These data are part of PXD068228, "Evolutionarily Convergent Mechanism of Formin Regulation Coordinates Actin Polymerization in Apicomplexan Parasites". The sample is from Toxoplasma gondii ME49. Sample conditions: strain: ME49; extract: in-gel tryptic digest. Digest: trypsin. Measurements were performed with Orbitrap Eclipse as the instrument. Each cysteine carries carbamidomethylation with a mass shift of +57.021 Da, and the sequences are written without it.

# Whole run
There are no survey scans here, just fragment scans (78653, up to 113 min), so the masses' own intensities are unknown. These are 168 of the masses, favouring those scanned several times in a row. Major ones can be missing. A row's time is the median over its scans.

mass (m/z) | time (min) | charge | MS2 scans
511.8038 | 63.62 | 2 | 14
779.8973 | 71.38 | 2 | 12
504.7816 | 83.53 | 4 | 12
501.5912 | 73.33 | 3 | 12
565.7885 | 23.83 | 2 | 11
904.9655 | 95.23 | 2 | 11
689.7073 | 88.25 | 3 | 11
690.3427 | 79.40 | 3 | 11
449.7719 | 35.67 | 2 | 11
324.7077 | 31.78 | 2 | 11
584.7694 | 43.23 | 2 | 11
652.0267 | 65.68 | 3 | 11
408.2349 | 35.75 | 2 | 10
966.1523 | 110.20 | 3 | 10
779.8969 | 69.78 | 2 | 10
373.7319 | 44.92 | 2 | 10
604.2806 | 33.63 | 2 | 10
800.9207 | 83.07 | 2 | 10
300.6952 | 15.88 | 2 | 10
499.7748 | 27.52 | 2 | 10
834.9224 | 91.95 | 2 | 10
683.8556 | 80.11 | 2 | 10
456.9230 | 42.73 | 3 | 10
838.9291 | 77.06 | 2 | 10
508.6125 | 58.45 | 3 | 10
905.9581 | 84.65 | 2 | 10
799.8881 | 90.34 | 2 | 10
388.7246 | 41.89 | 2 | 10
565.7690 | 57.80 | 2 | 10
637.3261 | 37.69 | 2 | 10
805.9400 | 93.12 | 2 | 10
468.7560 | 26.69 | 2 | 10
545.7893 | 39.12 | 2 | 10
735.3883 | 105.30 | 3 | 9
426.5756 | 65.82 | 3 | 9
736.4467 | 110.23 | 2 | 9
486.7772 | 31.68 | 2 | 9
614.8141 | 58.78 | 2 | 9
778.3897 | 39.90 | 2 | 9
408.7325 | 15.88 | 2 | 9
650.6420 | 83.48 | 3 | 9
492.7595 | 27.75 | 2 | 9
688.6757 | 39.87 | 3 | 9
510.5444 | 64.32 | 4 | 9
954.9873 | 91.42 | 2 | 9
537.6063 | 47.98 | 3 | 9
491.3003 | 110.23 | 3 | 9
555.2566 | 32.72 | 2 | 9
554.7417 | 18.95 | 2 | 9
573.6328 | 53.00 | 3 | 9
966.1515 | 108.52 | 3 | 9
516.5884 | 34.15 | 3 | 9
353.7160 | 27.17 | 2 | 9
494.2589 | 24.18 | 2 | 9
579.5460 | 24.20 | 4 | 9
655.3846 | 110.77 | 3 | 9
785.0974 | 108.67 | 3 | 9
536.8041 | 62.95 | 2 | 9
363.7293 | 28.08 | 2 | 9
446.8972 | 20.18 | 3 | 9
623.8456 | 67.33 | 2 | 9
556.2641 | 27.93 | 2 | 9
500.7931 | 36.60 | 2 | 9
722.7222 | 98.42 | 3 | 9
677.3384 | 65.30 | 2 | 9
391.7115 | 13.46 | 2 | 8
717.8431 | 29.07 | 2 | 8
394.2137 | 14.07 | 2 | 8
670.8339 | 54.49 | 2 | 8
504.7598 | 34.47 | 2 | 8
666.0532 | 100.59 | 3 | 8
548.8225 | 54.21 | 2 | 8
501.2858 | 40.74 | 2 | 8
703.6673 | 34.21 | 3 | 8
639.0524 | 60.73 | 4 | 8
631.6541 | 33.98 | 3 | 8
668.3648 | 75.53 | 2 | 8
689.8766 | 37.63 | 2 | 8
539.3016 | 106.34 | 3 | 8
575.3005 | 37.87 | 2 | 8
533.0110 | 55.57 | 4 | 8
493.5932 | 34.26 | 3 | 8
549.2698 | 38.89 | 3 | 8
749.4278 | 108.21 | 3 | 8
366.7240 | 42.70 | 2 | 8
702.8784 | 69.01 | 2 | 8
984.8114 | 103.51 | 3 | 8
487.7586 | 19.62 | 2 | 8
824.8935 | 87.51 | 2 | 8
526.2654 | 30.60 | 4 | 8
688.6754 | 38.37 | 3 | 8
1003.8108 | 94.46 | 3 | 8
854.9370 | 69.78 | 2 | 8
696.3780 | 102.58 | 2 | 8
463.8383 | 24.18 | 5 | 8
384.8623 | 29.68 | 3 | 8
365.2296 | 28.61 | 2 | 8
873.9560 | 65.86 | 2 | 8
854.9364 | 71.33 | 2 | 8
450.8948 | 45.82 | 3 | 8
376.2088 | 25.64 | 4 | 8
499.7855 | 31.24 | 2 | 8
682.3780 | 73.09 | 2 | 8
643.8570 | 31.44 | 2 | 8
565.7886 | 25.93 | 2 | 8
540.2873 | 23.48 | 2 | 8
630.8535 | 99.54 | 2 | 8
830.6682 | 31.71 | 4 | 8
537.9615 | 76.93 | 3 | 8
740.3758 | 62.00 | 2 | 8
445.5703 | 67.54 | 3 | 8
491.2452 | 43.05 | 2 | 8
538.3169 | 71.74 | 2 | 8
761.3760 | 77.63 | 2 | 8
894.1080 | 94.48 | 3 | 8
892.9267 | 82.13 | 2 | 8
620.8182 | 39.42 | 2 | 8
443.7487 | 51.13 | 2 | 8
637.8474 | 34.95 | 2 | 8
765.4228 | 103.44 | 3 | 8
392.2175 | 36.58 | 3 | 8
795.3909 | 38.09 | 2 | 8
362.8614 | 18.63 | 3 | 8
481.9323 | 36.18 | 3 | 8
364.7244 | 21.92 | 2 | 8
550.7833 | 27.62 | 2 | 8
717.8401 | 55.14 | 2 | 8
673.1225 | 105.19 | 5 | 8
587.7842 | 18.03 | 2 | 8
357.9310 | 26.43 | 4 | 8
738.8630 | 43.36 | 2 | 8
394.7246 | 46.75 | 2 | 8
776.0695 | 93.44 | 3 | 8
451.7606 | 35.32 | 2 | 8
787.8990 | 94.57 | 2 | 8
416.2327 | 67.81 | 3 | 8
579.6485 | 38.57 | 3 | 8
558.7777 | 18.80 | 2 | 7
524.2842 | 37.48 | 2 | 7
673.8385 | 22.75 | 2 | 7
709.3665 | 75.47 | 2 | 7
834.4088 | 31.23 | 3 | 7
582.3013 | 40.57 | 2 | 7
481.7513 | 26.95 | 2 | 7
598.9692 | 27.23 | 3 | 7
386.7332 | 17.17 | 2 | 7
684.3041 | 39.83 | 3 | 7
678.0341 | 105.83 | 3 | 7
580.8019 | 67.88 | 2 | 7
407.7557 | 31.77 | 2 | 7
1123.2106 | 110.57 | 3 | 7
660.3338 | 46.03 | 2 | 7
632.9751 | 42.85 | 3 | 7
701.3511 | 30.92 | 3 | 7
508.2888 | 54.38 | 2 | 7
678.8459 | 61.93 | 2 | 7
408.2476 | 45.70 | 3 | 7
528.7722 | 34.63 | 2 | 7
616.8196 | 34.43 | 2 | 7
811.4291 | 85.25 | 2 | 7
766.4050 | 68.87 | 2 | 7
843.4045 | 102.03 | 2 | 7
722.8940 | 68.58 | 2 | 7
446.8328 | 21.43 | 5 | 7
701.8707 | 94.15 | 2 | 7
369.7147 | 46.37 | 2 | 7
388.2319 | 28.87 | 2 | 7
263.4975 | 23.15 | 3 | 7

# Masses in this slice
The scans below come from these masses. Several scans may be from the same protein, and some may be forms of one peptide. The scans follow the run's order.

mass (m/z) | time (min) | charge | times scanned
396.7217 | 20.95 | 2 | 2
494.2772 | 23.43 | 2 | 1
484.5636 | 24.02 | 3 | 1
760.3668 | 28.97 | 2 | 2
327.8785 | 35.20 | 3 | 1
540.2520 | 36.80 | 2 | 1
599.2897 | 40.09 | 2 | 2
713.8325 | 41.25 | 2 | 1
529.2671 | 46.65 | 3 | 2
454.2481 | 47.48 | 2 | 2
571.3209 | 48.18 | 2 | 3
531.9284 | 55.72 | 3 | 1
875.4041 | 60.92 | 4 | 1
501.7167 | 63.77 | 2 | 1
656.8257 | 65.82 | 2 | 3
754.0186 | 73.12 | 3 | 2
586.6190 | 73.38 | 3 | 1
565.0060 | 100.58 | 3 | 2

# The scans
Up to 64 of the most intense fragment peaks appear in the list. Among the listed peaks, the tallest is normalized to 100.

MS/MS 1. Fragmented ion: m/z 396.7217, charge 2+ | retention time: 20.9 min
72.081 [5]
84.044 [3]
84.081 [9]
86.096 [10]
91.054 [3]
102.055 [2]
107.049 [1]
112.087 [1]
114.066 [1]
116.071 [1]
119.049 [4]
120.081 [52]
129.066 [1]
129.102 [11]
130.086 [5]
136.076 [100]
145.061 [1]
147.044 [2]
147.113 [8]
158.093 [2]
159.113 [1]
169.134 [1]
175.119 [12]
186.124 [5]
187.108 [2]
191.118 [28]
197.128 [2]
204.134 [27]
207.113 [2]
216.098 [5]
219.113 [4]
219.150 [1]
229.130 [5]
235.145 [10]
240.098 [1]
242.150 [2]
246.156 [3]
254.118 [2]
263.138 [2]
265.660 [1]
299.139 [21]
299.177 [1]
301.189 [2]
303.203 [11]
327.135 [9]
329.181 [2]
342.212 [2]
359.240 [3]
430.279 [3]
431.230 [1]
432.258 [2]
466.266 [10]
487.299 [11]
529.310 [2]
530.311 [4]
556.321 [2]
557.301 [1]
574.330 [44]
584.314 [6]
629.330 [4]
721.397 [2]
Ions assigned: 175.119 y1+, 246.156 y2+, 359.240 y3+, 430.279 y4+, 487.299 y5+, 574.330 y6+, 721.397 y7+, 219.113 b2+, 158.093 y1-NH3+, 229.130 y2-NH3+, 342.212 y3-NH3+, 556.321 y6-H2O+, 557.301 y6-NH3+, 191.118 a2+, 216.098 SGA internal, 242.150 GAI internal, 329.181 SGAI internal, 86.096 L/I immonium, 112.087 R-NH3 immonium, 120.081 F immonium
Putative peptide: AFSGAIAR
Estimated confidence: almost certain, 99%
Other possibilities: none

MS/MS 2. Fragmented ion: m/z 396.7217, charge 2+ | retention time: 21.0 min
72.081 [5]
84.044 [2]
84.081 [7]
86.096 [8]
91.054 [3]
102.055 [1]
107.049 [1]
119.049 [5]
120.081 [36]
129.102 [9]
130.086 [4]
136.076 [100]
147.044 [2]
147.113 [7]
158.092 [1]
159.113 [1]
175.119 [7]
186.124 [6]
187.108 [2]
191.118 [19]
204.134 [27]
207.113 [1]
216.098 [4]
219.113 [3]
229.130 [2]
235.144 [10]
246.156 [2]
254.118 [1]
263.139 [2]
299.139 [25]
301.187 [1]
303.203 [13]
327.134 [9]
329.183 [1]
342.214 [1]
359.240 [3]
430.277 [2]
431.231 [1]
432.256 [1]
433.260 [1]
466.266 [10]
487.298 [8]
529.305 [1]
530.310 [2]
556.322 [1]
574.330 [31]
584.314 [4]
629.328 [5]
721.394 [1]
The same precursor as scan 1 and at about the same time. Shared peaks include scan 1's b2+, y1+, y2+, y3+, y4+, y5+, y6+ and y7+.
Ions assigned: 175.119 y1+, 246.156 y2+, 359.240 y3+, 430.277 y4+, 487.298 y5+, 574.330 y6+, 721.394 y7+, 219.113 b2+, 158.092 y1-NH3+, 229.130 y2-NH3+, 342.214 y3-NH3+, 556.322 y6-H2O+, 191.118 a2+, 216.098 SGA internal, 329.183 SGAI internal, 86.096 L/I immonium, 120.081 F immonium
Putative peptide: AFSGAIAR
Estimated confidence: almost certain, 99%
Other possibilities: none

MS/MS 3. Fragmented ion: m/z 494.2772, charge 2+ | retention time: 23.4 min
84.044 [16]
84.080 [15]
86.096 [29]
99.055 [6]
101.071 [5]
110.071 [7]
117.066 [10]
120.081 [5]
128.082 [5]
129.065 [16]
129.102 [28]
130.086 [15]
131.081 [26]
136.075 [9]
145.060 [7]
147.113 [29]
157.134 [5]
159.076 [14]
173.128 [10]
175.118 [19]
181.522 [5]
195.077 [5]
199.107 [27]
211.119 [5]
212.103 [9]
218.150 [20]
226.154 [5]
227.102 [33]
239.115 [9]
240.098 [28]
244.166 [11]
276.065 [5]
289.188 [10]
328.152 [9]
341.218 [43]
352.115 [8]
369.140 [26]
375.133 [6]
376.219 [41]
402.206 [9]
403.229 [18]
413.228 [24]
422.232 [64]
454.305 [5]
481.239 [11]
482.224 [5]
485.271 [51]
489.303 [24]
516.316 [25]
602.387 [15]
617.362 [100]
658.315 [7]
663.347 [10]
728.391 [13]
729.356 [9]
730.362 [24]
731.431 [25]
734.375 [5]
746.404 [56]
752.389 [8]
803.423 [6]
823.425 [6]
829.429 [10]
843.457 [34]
Ions assigned: 147.113 y1+, 218.150 y2+, 289.188 y3+, 376.219 y4+, 489.303 y5+, 602.387 y6+, 731.431 y7+, 129.102 y1-H2O+, 130.086 y1-NH3+, 239.115 b2-H2O+, 240.098 b2-NH3+, 369.140 b3-NH3+, 481.239 b4-H2O+, 482.224 b4-NH3+, 752.389 b7-H2O+, 823.425 b8-H2O+, 101.071 a1+, 485.271 prec-H2O++, 84.044 E-H2O immonium, 84.080 K-NH3 immonium, 86.096 L/I immonium
Putative peptide: QQELLSAAK
Estimated confidence: almost certain, 99%
Other possibilities: none
Further peaks fit a co-eluting peptide: GSPETIVER, charge 2, m/z 494.26; its peaks: 145.060 b2+, 175.118 y1+, 403.229 y3+, 516.316 y4+, 617.362 y5+, 746.404 y6+, 843.457 y7+

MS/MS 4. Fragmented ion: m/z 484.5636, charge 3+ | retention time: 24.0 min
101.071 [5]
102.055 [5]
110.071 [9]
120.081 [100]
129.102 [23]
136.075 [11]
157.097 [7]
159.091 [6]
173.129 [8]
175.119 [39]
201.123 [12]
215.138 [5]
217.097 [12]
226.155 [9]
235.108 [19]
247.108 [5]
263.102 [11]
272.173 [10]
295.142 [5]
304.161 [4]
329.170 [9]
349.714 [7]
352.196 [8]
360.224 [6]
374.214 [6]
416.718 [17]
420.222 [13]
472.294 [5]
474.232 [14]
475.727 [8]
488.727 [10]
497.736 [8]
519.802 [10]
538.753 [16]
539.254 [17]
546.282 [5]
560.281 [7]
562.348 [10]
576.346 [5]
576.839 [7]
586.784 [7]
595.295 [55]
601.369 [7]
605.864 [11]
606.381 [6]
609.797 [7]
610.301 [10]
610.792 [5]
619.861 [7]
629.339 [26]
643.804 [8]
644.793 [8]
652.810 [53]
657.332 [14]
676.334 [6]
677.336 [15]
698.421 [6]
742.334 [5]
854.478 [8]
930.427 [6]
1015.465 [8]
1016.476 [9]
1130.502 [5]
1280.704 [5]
Ions assigned: 175.119 y1+, 352.196 y5++, 416.718 y6++, 474.232 y7++, 538.753 y8++, 595.295 y9++, 652.810 y10++, 263.102 b2+, 930.427 y7-NH3+, 586.784 y9-NH3++, 643.804 y10-H2O++, 235.108 a2+, 102.055 E immonium, 120.081 F immonium, 539.254 y8++ iso1
Putative peptide: FDLEDEERKDR
Estimated confidence: almost certain, 99%
Other possibilities: none

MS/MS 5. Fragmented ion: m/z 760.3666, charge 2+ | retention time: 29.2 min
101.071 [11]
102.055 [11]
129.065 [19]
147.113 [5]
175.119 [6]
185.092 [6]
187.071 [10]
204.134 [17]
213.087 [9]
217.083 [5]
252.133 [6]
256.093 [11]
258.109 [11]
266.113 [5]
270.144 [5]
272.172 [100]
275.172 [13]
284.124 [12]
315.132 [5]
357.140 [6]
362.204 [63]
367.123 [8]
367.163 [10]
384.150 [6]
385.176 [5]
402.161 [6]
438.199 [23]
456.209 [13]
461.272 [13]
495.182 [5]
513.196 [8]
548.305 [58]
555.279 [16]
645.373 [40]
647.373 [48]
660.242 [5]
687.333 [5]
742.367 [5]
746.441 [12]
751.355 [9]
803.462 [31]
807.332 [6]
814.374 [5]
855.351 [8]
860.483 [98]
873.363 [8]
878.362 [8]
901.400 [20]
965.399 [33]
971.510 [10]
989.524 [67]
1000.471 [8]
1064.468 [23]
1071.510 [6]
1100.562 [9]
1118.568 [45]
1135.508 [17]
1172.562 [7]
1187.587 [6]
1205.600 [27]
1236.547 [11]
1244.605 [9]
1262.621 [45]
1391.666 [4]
Ions assigned: 147.113 y1+, 204.134 y2+, 275.172 y3+, 362.204 y4+, 461.272 y5+, 548.305 y6+, 647.373 y7+, 746.441 y8+, 803.462 y9+, 860.483 y10+, 989.524 y11+, 1118.568 y12+, 1205.600 y13+, 1262.621 y14+, 1391.666 y15+, 129.065 b2+, 258.109 b3+, 315.132 b4+, 402.161 b5+, 660.242 b7+, 873.363 b10+, 971.510 y11-H2O+, 1100.562 y12-H2O+, 1187.587 y13-H2O+, 1244.605 y14-H2O+, 687.333 y15-H2O++, 384.150 b5-H2O+, 513.196 b6-H2O+, 855.351 b10-H2O+, 101.071 a2+, 751.355 prec-H2O++, 187.071 EG internal, 217.083 SE internal, 102.055 E immonium
Putative peptide: GAEGSEEGGVVSVSAGK
Estimated confidence: almost certain, 99%
Other possibilities: none
Further peaks fit a co-eluting peptide: DPATAVSAEM(ox)GSDPR, charge 2, m/z 760.34; its peaks: 175.119 y1+, 213.087 b2+, 272.172 y2+, 284.124 b3+, 456.209 b5+, 555.279 b6+, 807.332 y7+, 878.362 y8+, 965.399 y9+, 1064.468 y10+, 1135.508 y11+, 1236.547 y12+

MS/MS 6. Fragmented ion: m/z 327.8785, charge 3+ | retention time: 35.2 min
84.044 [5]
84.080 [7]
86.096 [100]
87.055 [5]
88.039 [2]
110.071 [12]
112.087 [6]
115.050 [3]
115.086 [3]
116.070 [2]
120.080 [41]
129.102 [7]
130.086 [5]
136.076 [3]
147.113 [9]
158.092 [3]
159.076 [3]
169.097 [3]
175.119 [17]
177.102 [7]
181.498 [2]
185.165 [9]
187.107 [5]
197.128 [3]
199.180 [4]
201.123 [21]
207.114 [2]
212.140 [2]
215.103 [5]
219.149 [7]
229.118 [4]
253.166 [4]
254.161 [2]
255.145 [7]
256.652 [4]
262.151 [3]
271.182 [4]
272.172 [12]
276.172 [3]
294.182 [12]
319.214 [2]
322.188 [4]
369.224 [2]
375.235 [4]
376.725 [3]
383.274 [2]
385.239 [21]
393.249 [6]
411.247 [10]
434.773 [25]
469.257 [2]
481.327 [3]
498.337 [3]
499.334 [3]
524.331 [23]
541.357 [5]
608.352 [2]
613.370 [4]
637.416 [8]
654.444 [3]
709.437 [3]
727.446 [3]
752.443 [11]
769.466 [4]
Ions assigned: 175.119 y1+, 272.172 y2+, 541.357 y4+, 271.182 y4++, 654.444 y5+, 769.466 y6+, 385.239 y6++, 434.773 y7++, 158.092 y1-NH3+, 254.161 y2-H2O+, 255.145 y2-NH3+, 411.247 y3-NH3+, 524.331 y4-NH3+, 637.416 y5-NH3+, 319.214 y5-NH3++, 752.443 y6-NH3+, 376.725 y6-NH3++, 185.165 a2+, 187.107 VD-CO internal, 201.123 DI-CO internal, 215.103 VD internal, 229.118 DI internal, 383.274 IIR internal, 86.096 L/I immonium, 88.039 D immonium, 112.087 R-NH3 immonium
Putative peptide: IVDIIRPR
Estimated confidence: almost certain, 99%
Other possibilities: none

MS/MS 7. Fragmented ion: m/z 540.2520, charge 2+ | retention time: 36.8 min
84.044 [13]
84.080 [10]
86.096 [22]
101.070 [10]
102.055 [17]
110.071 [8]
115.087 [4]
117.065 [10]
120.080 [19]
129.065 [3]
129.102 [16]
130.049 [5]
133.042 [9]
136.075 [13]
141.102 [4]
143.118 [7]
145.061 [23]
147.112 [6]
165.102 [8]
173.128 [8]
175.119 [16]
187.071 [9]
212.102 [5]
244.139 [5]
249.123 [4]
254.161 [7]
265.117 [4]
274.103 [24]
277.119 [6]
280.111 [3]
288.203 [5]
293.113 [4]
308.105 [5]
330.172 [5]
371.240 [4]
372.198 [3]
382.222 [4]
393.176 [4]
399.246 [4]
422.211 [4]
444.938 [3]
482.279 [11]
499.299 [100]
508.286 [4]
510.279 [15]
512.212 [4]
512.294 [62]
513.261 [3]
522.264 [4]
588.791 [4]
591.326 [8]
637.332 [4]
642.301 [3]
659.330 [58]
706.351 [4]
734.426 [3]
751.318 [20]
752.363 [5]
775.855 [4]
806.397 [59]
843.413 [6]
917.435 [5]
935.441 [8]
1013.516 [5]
Ions assigned: 175.119 y1+, 288.203 y2+, 499.299 y4+, 659.330 y5+, 330.172 y5++, 806.397 y6+, 935.441 y7+, 145.061 b2+, 274.103 b3+, 642.301 y5-NH3+, 917.435 y7-H2O+, 117.065 a2+, 187.071 GE internal, 212.102 PN internal, 249.123 EF-CO internal, 277.119 EF internal, 280.111 FC-CO internal, 308.105 FC internal, 84.044 E-H2O immonium, 86.096 L/I immonium, 102.055 E immonium, 120.080 F immonium, 133.042 C(cam) immonium
Putative peptide: SGEFCPNLR
Estimated confidence: almost certain, 99%
Other possibilities: none

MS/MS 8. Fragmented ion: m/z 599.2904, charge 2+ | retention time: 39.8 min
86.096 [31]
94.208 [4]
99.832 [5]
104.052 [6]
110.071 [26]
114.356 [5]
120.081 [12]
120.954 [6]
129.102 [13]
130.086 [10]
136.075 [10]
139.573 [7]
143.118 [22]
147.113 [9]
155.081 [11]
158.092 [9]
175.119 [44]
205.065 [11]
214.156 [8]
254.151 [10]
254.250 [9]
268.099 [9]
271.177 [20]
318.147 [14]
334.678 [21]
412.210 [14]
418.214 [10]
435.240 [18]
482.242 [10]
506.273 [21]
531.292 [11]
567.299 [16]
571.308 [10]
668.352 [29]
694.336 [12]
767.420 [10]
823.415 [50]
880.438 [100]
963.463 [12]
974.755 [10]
Ions assigned: 175.119 y1+, 435.240 y3+, 506.273 y4+, 823.415 y7+, 412.210 y7++, 880.438 y8+, 318.147 b3+, 158.092 y1-NH3+, 418.214 y3-NH3+, 254.151 b3-CH4SO+, 143.118 a2+, 155.081 GP internal, 205.065 M(ox)G internal, 86.096 L/I immonium, 104.052 M immonium, 136.075 Y immonium
Putative peptide: GLM(ox)GPGYAPYR
Estimated confidence: almost certain, 99%
Other possibilities: none

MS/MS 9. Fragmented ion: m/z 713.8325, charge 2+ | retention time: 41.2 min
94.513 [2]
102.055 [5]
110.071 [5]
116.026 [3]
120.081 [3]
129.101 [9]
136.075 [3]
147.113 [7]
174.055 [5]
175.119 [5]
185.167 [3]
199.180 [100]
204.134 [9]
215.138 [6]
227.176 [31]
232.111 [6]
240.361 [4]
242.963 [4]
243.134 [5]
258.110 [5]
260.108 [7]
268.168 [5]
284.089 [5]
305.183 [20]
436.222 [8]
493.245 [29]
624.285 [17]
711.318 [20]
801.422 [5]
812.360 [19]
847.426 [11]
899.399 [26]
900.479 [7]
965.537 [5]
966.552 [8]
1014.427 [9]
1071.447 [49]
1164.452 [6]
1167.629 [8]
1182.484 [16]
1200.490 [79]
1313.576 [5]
Ions assigned: 147.113 y1+, 204.134 y2+, 305.183 y3+, 436.222 y4+, 493.245 y5+, 624.285 y6+, 711.318 y7+, 812.360 y8+, 899.399 y9+, 1014.427 y10+, 1071.447 y11+, 1200.490 y12+, 1313.576 y13+, 227.176 b2+, 129.101 y1-H2O+, 1182.484 y12-H2O+, 199.180 a2+, 215.138 IE-CO internal, 243.134 IE internal, 102.055 E immonium
Putative peptide: LIEGDSTSMGMTGK
Estimated confidence: almost certain, 99%
Other possibilities: none

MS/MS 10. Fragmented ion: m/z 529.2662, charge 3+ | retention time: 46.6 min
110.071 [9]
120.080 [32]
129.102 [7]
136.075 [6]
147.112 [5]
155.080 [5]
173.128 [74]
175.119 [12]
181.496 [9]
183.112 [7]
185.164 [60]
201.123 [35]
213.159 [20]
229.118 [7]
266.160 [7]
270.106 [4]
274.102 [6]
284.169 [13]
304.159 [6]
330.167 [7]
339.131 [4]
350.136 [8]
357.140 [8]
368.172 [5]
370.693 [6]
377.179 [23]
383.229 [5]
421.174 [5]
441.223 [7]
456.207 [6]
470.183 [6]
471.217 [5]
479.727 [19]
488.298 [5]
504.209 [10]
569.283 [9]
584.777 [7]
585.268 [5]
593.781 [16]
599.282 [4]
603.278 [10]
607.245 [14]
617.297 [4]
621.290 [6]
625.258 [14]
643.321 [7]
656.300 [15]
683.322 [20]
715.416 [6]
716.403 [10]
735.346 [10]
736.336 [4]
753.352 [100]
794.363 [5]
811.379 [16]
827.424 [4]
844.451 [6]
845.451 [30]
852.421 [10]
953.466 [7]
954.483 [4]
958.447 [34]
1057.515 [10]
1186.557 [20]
Ions assigned: 147.112 y1+, 284.169 y2+, 599.282 y5+, 656.300 y6+, 753.352 y7+, 377.179 y7++, 852.421 y8+, 953.466 y9+, 213.159 b2+, 129.102 y1-H2O+, 266.160 y2-H2O+, 735.346 y7-H2O+, 368.172 y7-H2O++, 185.164 a2+, 274.102 SDA internal, 350.136 FSD internal, 421.174 FSDA internal, 607.245 PGEGEH internal, 110.071 H immonium, 120.080 F immonium
Putative peptide: VIFSDATVPGEGEHK
Estimated confidence: almost certain, 99%
Other possibilities: none
Further peaks fit a co-eluting peptide: SLTVEVFQNQHER, charge 3, m/z 529.60; its peaks: 175.119 y1+, 201.123 b2+, 304.159 y2+, 441.223 y3+, 683.322 y5+, 811.379 y6+, 958.447 y7+, 1057.515 y8+, 1186.557 y9+

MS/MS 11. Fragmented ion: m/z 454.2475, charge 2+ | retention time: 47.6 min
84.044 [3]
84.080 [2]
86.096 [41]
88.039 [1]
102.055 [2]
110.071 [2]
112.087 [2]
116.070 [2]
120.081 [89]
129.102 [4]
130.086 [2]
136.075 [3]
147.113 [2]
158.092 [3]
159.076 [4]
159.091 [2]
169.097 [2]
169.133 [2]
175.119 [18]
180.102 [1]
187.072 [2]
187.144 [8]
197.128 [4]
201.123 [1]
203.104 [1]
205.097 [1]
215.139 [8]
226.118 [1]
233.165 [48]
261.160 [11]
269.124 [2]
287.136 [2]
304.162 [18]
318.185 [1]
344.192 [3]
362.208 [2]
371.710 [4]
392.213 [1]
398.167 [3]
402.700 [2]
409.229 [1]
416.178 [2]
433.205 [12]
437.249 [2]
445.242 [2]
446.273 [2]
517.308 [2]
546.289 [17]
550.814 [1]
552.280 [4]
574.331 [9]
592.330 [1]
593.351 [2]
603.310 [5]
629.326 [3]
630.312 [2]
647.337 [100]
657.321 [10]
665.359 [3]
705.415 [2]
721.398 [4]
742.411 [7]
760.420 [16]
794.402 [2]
Ions assigned: 175.119 y1+, 304.162 y2+, 433.205 y3+, 546.289 y4+, 647.337 y5+, 760.420 y6+, 261.160 b2+, 362.208 b3+, 158.092 y1-NH3+, 287.136 y2-NH3+, 416.178 y3-NH3+, 629.326 y5-H2O+, 630.312 y5-NH3+, 742.411 y6-H2O+, 371.710 y6-H2O++, 233.165 a2+, 445.242 prec-H2O++, 187.144 LT-CO internal, 197.128 LT-H2O internal, 215.139 LT internal, 84.044 E-H2O immonium, 86.096 L/I immonium, 102.055 E immonium, 112.087 R-NH3 immonium, 120.081 F immonium
Putative peptide: FLTLEER
Estimated confidence: almost certain, 99%
Other possibilities: none

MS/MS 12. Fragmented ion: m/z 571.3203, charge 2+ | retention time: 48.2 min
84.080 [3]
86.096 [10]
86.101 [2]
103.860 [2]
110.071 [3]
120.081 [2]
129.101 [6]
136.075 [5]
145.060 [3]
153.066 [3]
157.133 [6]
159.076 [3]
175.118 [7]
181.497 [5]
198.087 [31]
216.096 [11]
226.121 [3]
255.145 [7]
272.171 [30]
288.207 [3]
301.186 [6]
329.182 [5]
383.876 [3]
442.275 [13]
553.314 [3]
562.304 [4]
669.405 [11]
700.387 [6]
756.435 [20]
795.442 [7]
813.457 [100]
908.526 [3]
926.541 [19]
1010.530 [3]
Ions assigned: 175.118 y1+, 272.171 y2+, 442.275 y4+, 669.405 y6+, 756.435 y7+, 813.457 y8+, 926.541 y9+, 145.060 b2+, 216.096 b3+, 329.182 b4+, 255.145 y2-NH3+, 553.314 y5-NH3+, 795.442 y8-H2O+, 908.526 y9-H2O+, 198.087 b3-H2O+, 301.186 a4+, 159.076 SA internal, 86.096 L/I immonium
Putative peptide: GSALGSVQGLPR
Estimated confidence: almost certain, 99%
Other possibilities: none

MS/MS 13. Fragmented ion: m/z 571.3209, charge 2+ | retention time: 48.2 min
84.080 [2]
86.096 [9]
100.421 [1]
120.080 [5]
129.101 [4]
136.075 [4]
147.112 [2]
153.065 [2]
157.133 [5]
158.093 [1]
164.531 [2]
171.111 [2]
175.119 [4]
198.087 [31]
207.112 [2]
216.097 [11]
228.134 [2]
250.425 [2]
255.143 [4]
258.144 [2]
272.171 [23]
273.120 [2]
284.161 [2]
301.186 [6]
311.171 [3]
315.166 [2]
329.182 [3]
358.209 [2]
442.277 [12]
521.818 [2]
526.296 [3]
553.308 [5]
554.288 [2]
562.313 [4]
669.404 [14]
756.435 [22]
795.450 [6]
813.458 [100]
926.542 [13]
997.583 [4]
The same precursor as scan 12 and at about the same time. Recurring here: scan 12's b4+, y1+, y2+, y4+, y6+, y7+, y8+ and y9+.
Ions assigned: 175.119 y1+, 272.171 y2+, 442.277 y4+, 669.404 y6+, 756.435 y7+, 813.458 y8+, 926.542 y9+, 997.583 y10+, 216.097 b3+, 329.182 b4+, 158.093 y1-NH3+, 255.143 y2-NH3+, 553.308 y5-NH3+, 795.450 y8-H2O+, 198.087 b3-H2O+, 311.171 b4-H2O+, 554.288 b7-H2O+, 301.186 a4+, 562.313 prec-H2O++, 171.111 LG internal, 228.134 VQ internal, 258.144 LGS internal, 315.166 SVQ internal, 86.096 L/I immonium
Putative peptide: GSALGSVQGLPR
Estimated confidence: almost certain, 99%
Other possibilities: none

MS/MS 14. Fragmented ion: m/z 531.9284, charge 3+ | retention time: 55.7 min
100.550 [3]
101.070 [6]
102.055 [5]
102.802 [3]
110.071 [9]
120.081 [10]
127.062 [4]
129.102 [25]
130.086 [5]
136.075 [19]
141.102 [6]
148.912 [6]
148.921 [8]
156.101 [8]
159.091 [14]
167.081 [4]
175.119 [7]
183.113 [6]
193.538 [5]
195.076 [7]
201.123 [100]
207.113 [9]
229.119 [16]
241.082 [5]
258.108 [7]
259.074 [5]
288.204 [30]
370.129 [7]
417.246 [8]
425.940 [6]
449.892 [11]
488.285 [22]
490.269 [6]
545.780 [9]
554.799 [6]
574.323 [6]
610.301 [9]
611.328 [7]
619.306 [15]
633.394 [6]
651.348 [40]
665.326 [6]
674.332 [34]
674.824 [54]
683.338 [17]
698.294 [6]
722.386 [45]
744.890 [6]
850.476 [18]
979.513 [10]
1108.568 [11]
Ions assigned: 175.119 y1+, 288.204 y2+, 417.246 y3+, 488.285 y4+, 651.348 y5+, 722.386 y6+, 850.476 y7+, 979.513 y8+, 490.269 y8++, 1108.568 y9+, 619.306 y10++, 683.338 y11++, 229.119 b2+, 545.780 y9-H2O++, 610.301 y10-H2O++, 674.332 y11-H2O++, 674.824 y11-NH3++, 201.123 a2+, 258.108 QE internal, 101.070 Q immonium, 102.055 E immonium, 136.075 Y immonium
Putative peptide: DIQEEEKAYAELR
Estimated confidence: almost certain, 99%
Other possibilities: none

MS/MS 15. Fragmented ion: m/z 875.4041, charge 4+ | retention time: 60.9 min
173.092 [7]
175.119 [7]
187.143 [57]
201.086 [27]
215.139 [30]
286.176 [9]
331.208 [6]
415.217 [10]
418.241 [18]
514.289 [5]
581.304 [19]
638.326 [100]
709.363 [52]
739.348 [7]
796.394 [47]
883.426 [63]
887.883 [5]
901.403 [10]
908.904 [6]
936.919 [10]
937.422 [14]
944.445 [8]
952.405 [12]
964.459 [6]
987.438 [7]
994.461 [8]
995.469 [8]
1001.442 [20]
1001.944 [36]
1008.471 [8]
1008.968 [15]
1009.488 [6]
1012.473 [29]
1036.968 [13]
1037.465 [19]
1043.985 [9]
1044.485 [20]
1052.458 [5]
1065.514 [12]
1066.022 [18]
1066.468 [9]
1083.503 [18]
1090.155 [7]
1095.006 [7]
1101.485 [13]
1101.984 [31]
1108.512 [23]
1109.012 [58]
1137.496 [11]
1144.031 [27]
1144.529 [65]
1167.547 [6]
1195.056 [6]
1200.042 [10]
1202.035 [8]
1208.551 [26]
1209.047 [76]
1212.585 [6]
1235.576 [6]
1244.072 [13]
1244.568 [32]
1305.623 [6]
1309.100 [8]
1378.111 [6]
Ions assigned: 175.119 y1+, 331.208 y3+, 418.241 y4+, 581.304 y5+, 638.326 y6+, 709.363 y7+, 796.394 y8+, 883.426 y9+, 1012.473 y10+, 1083.503 y11+, 215.139 b2+, 286.176 b3+, 415.217 b4+, 514.289 b5+, 1008.471 b19++, 1043.985 b20++, 1108.512 b21++, 739.348 b21+++, 1144.031 b22++, 1208.551 b23++, 1244.072 b24++, 994.461 y10-H2O+, 1066.468 y11-NH3+, 1200.042 b23-NH3++, 187.143 a2+, 173.092 AE-CO internal, 201.086 AE internal, 995.469 y10-H2O+ iso1, 1008.968 b19++ iso1, 1044.485 b20++ iso1, 1109.012 b21++ iso1, 1144.529 b22++ iso1, 1244.568 b24++ iso1
Putative peptide: TLAEVSPEHGQGVTVHDEEAEAEAESSAGYSGVR
Estimated confidence: almost certain, 99%
Other possibilities: none

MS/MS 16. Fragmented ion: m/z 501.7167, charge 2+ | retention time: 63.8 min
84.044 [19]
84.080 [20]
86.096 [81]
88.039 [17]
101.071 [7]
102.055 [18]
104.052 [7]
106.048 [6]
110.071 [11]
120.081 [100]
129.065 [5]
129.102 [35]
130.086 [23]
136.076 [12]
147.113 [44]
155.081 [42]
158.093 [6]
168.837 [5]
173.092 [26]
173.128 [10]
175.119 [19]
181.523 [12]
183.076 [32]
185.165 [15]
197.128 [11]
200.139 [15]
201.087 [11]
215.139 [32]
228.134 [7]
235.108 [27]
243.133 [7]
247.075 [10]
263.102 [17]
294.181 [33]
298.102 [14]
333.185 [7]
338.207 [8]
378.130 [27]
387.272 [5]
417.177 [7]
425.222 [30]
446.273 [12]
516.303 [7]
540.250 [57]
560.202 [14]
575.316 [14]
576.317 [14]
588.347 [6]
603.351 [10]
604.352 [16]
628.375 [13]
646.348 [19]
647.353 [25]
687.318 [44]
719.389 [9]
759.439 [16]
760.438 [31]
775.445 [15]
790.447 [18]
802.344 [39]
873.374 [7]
Ions assigned: 147.113 y1+, 294.181 y2+, 425.222 y3+, 540.250 y4+, 687.318 y5+, 802.344 y6+, 873.374 y7+, 201.087 b2+, 129.102 y1-H2O+, 130.086 y1-NH3+, 183.076 b2-H2O+, 298.102 b3-H2O+, 560.202 b5-H2O+, 102.055 a1+, 173.092 a2+, 235.108 DF-CO internal, 247.075 DM internal, 263.102 DF internal, 378.130 DFD internal, 84.044 E-H2O immonium, 84.080 K-NH3 immonium, 88.039 D immonium, 104.052 M immonium, 120.081 F immonium
Putative peptide: EADFDMFK
Estimated confidence: almost certain, 99%
Other possibilities: none

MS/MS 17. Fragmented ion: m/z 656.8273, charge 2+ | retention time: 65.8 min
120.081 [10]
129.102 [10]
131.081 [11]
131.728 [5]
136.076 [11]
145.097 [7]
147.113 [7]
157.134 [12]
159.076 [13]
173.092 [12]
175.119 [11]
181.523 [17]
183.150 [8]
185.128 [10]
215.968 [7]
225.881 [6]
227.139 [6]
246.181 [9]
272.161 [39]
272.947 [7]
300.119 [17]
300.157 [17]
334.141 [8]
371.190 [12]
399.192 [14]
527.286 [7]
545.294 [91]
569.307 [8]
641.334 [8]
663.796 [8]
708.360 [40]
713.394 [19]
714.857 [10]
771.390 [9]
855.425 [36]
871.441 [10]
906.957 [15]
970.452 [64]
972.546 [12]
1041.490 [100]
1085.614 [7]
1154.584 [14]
Ions assigned: 147.113 y1+, 246.181 y2+, 545.294 y5+, 708.360 y6+, 855.425 y7+, 970.452 y8+, 1041.490 y9+, 1154.584 y10+, 159.076 b2+, 272.161 b3+, 129.102 y1-H2O+, 527.286 y5-H2O+, 131.081 a2+, 157.134 AI-CO internal, 185.128 AI internal, 300.119 PSD internal, 300.157 IAD internal, 334.141 ADF internal, 371.190 AIAD internal, 120.081 F immonium, 136.076 Y immonium
Putative peptide: SAIADFYPSDVK
Estimated confidence: almost certain, 99%
Other possibilities: none

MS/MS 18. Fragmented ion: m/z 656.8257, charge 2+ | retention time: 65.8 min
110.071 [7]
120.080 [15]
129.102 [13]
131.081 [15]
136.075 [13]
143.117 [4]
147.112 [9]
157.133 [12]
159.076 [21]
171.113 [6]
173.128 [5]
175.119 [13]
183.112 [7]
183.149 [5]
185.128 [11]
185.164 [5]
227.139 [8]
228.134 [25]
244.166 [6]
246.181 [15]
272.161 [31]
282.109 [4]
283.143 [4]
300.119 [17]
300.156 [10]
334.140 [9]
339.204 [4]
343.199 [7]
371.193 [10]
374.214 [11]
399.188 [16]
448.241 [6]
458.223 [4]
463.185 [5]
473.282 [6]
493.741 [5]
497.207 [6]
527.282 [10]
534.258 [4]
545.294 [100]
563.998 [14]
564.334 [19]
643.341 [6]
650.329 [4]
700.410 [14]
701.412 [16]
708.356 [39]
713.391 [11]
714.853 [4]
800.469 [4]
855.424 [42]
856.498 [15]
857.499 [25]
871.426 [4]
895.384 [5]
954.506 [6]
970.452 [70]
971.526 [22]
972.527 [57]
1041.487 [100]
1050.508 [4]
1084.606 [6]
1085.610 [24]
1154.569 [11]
Same precursor as scan 17 and at about the same time. The peaks in common include scan 17's y1+, y2+, y5+, y6+, y7+, y8+, y9+ and y10+.
Ions assigned: 147.112 y1+, 246.181 y2+, 448.241 y4+, 545.294 y5+, 708.356 y6+, 855.424 y7+, 970.452 y8+, 1041.487 y9+, 1154.569 y10+, 159.076 b2+, 272.161 b3+, 343.199 b4+, 458.223 b5+, 129.102 y1-H2O+, 527.282 y5-H2O+, 131.081 a2+, 244.166 a3+, 157.133 AI-CO internal, 185.128 AI internal, 282.109 PSD-H2O internal, 300.119 PSD internal, 300.156 IAD internal, 334.140 ADF internal, 371.193 AIAD internal, 399.188 PSDV internal, 463.185 YPSD internal, 120.080 F immonium, 136.075 Y immonium
Putative peptide: SAIADFYPSDVK
Estimated confidence: almost certain, 99%
Other possibilities: none

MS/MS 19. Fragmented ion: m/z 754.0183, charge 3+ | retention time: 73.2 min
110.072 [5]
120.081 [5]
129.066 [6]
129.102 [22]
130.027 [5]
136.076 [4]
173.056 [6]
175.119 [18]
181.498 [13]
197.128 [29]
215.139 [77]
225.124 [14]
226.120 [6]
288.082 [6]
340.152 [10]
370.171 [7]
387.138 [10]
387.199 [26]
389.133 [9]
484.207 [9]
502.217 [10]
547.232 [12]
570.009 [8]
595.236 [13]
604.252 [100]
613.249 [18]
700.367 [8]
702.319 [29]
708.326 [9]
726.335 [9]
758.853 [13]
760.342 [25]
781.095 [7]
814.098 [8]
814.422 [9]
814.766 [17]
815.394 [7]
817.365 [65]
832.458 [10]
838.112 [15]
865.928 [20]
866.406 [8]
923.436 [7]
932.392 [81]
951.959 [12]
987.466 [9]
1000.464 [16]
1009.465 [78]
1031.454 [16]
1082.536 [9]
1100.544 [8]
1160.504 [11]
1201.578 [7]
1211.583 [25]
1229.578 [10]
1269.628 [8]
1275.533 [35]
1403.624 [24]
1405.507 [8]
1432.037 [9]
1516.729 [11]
Ions assigned: 175.119 y1+, 387.199 y3+, 547.232 y4+, 604.252 y5+, 760.342 y7+, 817.365 y8+, 932.392 y9+, 1031.454 y10+, 1160.504 y11+, 1275.533 y12+, 1403.624 y13+, 702.319 y13++, 1516.729 y14+, 758.853 y14++, 815.394 y15++, 865.928 y16++, 923.436 y17++, 951.959 y18++, 1009.465 y19++, 1100.544 b10+, 1229.578 b11+, 370.171 y3-NH3+, 1000.464 y19-H2O++, 225.124 b2-H2O+, 340.152 b3-H2O+, 613.249 b6-H2O+, 726.335 b7-H2O+, 1082.536 b10-H2O+, 1211.583 b11-H2O+, 215.139 a2+, 173.056 DG internal, 288.082 DGD internal, 389.133 DGDT internal
Putative peptide: EIDGDTLLKDEVDGGVGCPDR
Estimated confidence: almost certain, 99%
Other possibilities: none

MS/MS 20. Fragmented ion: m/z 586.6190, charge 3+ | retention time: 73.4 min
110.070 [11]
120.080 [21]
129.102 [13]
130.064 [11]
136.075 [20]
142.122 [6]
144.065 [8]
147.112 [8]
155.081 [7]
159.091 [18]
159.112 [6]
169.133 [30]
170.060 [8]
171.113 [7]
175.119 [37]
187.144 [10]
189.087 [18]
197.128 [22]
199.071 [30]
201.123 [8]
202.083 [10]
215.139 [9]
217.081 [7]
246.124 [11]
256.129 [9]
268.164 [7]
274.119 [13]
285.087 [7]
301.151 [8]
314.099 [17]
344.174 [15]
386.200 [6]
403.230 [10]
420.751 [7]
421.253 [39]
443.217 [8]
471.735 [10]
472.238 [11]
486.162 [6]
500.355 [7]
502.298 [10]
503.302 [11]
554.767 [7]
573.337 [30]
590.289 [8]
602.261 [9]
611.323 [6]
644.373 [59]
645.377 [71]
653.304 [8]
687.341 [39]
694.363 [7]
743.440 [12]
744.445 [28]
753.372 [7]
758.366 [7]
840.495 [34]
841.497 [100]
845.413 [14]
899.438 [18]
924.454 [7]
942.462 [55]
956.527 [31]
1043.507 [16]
Ions assigned: 175.119 y1+, 443.217 y3+, 590.289 y4+, 687.341 y5+, 344.174 y5++, 845.413 y7+, 942.462 y8+, 471.735 y8++, 1043.507 y9+, 602.261 b5+, 924.454 y8-H2O+, 486.162 b4-NH3+, 274.119 a2+, 256.129 TPG internal, 301.151 SNV internal, 110.070 H immonium, 120.080 F immonium, 159.091 W immonium, 472.238 y8++ iso1
Putative peptide: WDSNVITPGTPFMHR
Estimated confidence: almost certain, 99%
Other possibilities: none
Further peaks fit a co-eluting peptide: DTDPVAAVLDR, charge 2, m/z 586.30; its peaks: 217.081 b2+, 403.230 y3+, 502.298 y4+, 573.337 y5+, 644.373 y6+, 743.440 y7+, 840.495 y8+

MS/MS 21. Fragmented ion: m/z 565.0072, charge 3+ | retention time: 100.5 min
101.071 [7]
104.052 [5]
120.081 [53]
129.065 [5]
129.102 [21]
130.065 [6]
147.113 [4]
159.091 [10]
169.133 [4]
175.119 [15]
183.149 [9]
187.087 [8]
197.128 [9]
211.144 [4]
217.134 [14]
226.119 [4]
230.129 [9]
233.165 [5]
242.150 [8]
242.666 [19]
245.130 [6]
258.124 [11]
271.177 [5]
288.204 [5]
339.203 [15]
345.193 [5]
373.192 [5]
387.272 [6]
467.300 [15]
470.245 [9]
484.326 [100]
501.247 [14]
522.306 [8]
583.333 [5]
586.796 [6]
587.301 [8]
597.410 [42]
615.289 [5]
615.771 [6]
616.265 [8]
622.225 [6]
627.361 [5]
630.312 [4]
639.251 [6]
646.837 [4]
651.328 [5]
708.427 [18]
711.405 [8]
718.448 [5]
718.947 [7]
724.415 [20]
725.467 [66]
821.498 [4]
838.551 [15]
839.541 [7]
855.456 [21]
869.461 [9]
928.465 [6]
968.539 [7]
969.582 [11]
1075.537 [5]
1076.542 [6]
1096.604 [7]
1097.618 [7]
Ions assigned: 175.119 y1+, 288.204 y2+, 387.272 y3+, 484.326 y4+, 242.666 y4++, 597.410 y5+, 725.467 y6+, 838.551 y7+, 718.448 y12++, 258.124 b2+, 724.415 b6+, 855.456 b7+, 968.539 b8+, 1096.604 b9+, 271.177 y2-NH3+, 467.300 y4-NH3+, 230.129 a2+, 169.133 PV-CO internal, 183.149 PL-CO internal, 197.128 PV internal, 211.144 PL internal, 242.150 LQ internal, 245.130 ML internal, 339.203 PLQ internal, 373.192 LQM internal, 470.245 PLQM internal, 501.247 QMLQ internal, 101.071 Q immonium, 104.052 M immonium, 159.091 W immonium, 718.947 y12++ iso1
Putative peptide: AWKPLQMLQLPVLR
Estimated confidence: almost certain, 99%
Other possibilities: none

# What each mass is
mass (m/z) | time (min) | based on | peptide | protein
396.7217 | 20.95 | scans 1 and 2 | AFSGAIAR | 5'-3' exoribonuclease, putative (S8EYJ2)
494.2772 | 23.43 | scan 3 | QQELLSAAK | 5'-3' exoribonuclease, putative (S8EYJ2)
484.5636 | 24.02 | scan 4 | FDLEDEERKDR | 5'-3' exoribonuclease, putative (S8EYJ2)
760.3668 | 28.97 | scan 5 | GAEGSEEGGVVSVSAGK | 5'-3' exoribonuclease, putative (S8EYJ2)
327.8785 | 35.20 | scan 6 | IVDIIRPR | 5'-3' exoribonuclease, putative (S8EYJ2)
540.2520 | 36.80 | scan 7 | SGEFCPNLR | 5'-3' exoribonuclease, putative (S8EYJ2)
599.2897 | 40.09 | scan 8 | GLM(ox)GPGYAPYR | 5'-3' exoribonuclease, putative (S8EYJ2)
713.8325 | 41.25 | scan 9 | LIEGDSTSMGMTGK | 5'-3' exoribonuclease, putative (S8EYJ2)
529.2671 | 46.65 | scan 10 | VIFSDATVPGEGEHK | 5'-3' exoribonuclease, putative (S8EYJ2)
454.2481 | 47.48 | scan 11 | FLTLEER | 5'-3' exoribonuclease, putative (S8EYJ2)
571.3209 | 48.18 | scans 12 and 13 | GSALGSVQGLPR | 5'-3' exoribonuclease, putative (S8EYJ2)
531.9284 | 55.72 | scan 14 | DIQEEEKAYAELR | 5'-3' exoribonuclease, putative (S8EYJ2)
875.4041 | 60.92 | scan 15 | TLAEVSPEHGQGVTVHDEEAEAEAESSAGYSGVR | 5'-3' exoribonuclease, putative (S8EYJ2)
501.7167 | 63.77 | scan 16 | EADFDMFK | 5'-3' exoribonuclease, putative (S8EYJ2)
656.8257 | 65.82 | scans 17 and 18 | SAIADFYPSDVK | 5'-3' exoribonuclease, putative (S8EYJ2)
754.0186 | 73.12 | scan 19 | EIDGDTLLKDEVDGGVGCPDR | 5'-3' exoribonuclease, putative (S8EYJ2)
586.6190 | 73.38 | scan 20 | WDSNVITPGTPFMHR | 5'-3' exoribonuclease, putative (S8EYJ2)
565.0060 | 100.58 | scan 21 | AWKPLQMLQLPVLR | 5'-3' exoribonuclease, putative (S8EYJ2)

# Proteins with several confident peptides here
- Scans 1, 2, 3, 4, 5, 6, 7, 8, 9, 10, 11, 12, 13, 14, 15, 16, 17, 18, 19, 20 and 21: 18 peptides of 5'-3' exoribonuclease, putative (TGME49_305780, S8EYJ2). These scans cover residues 110-117, 146-158, 175-189, 213-227, 238-246, 346-359, 474-482, 618-634, 637-644, 654-674, 762-773, 829-840, 874-880, 901-934, 939-952, 1012-1030 and 1175-1185 of its 1239 residues.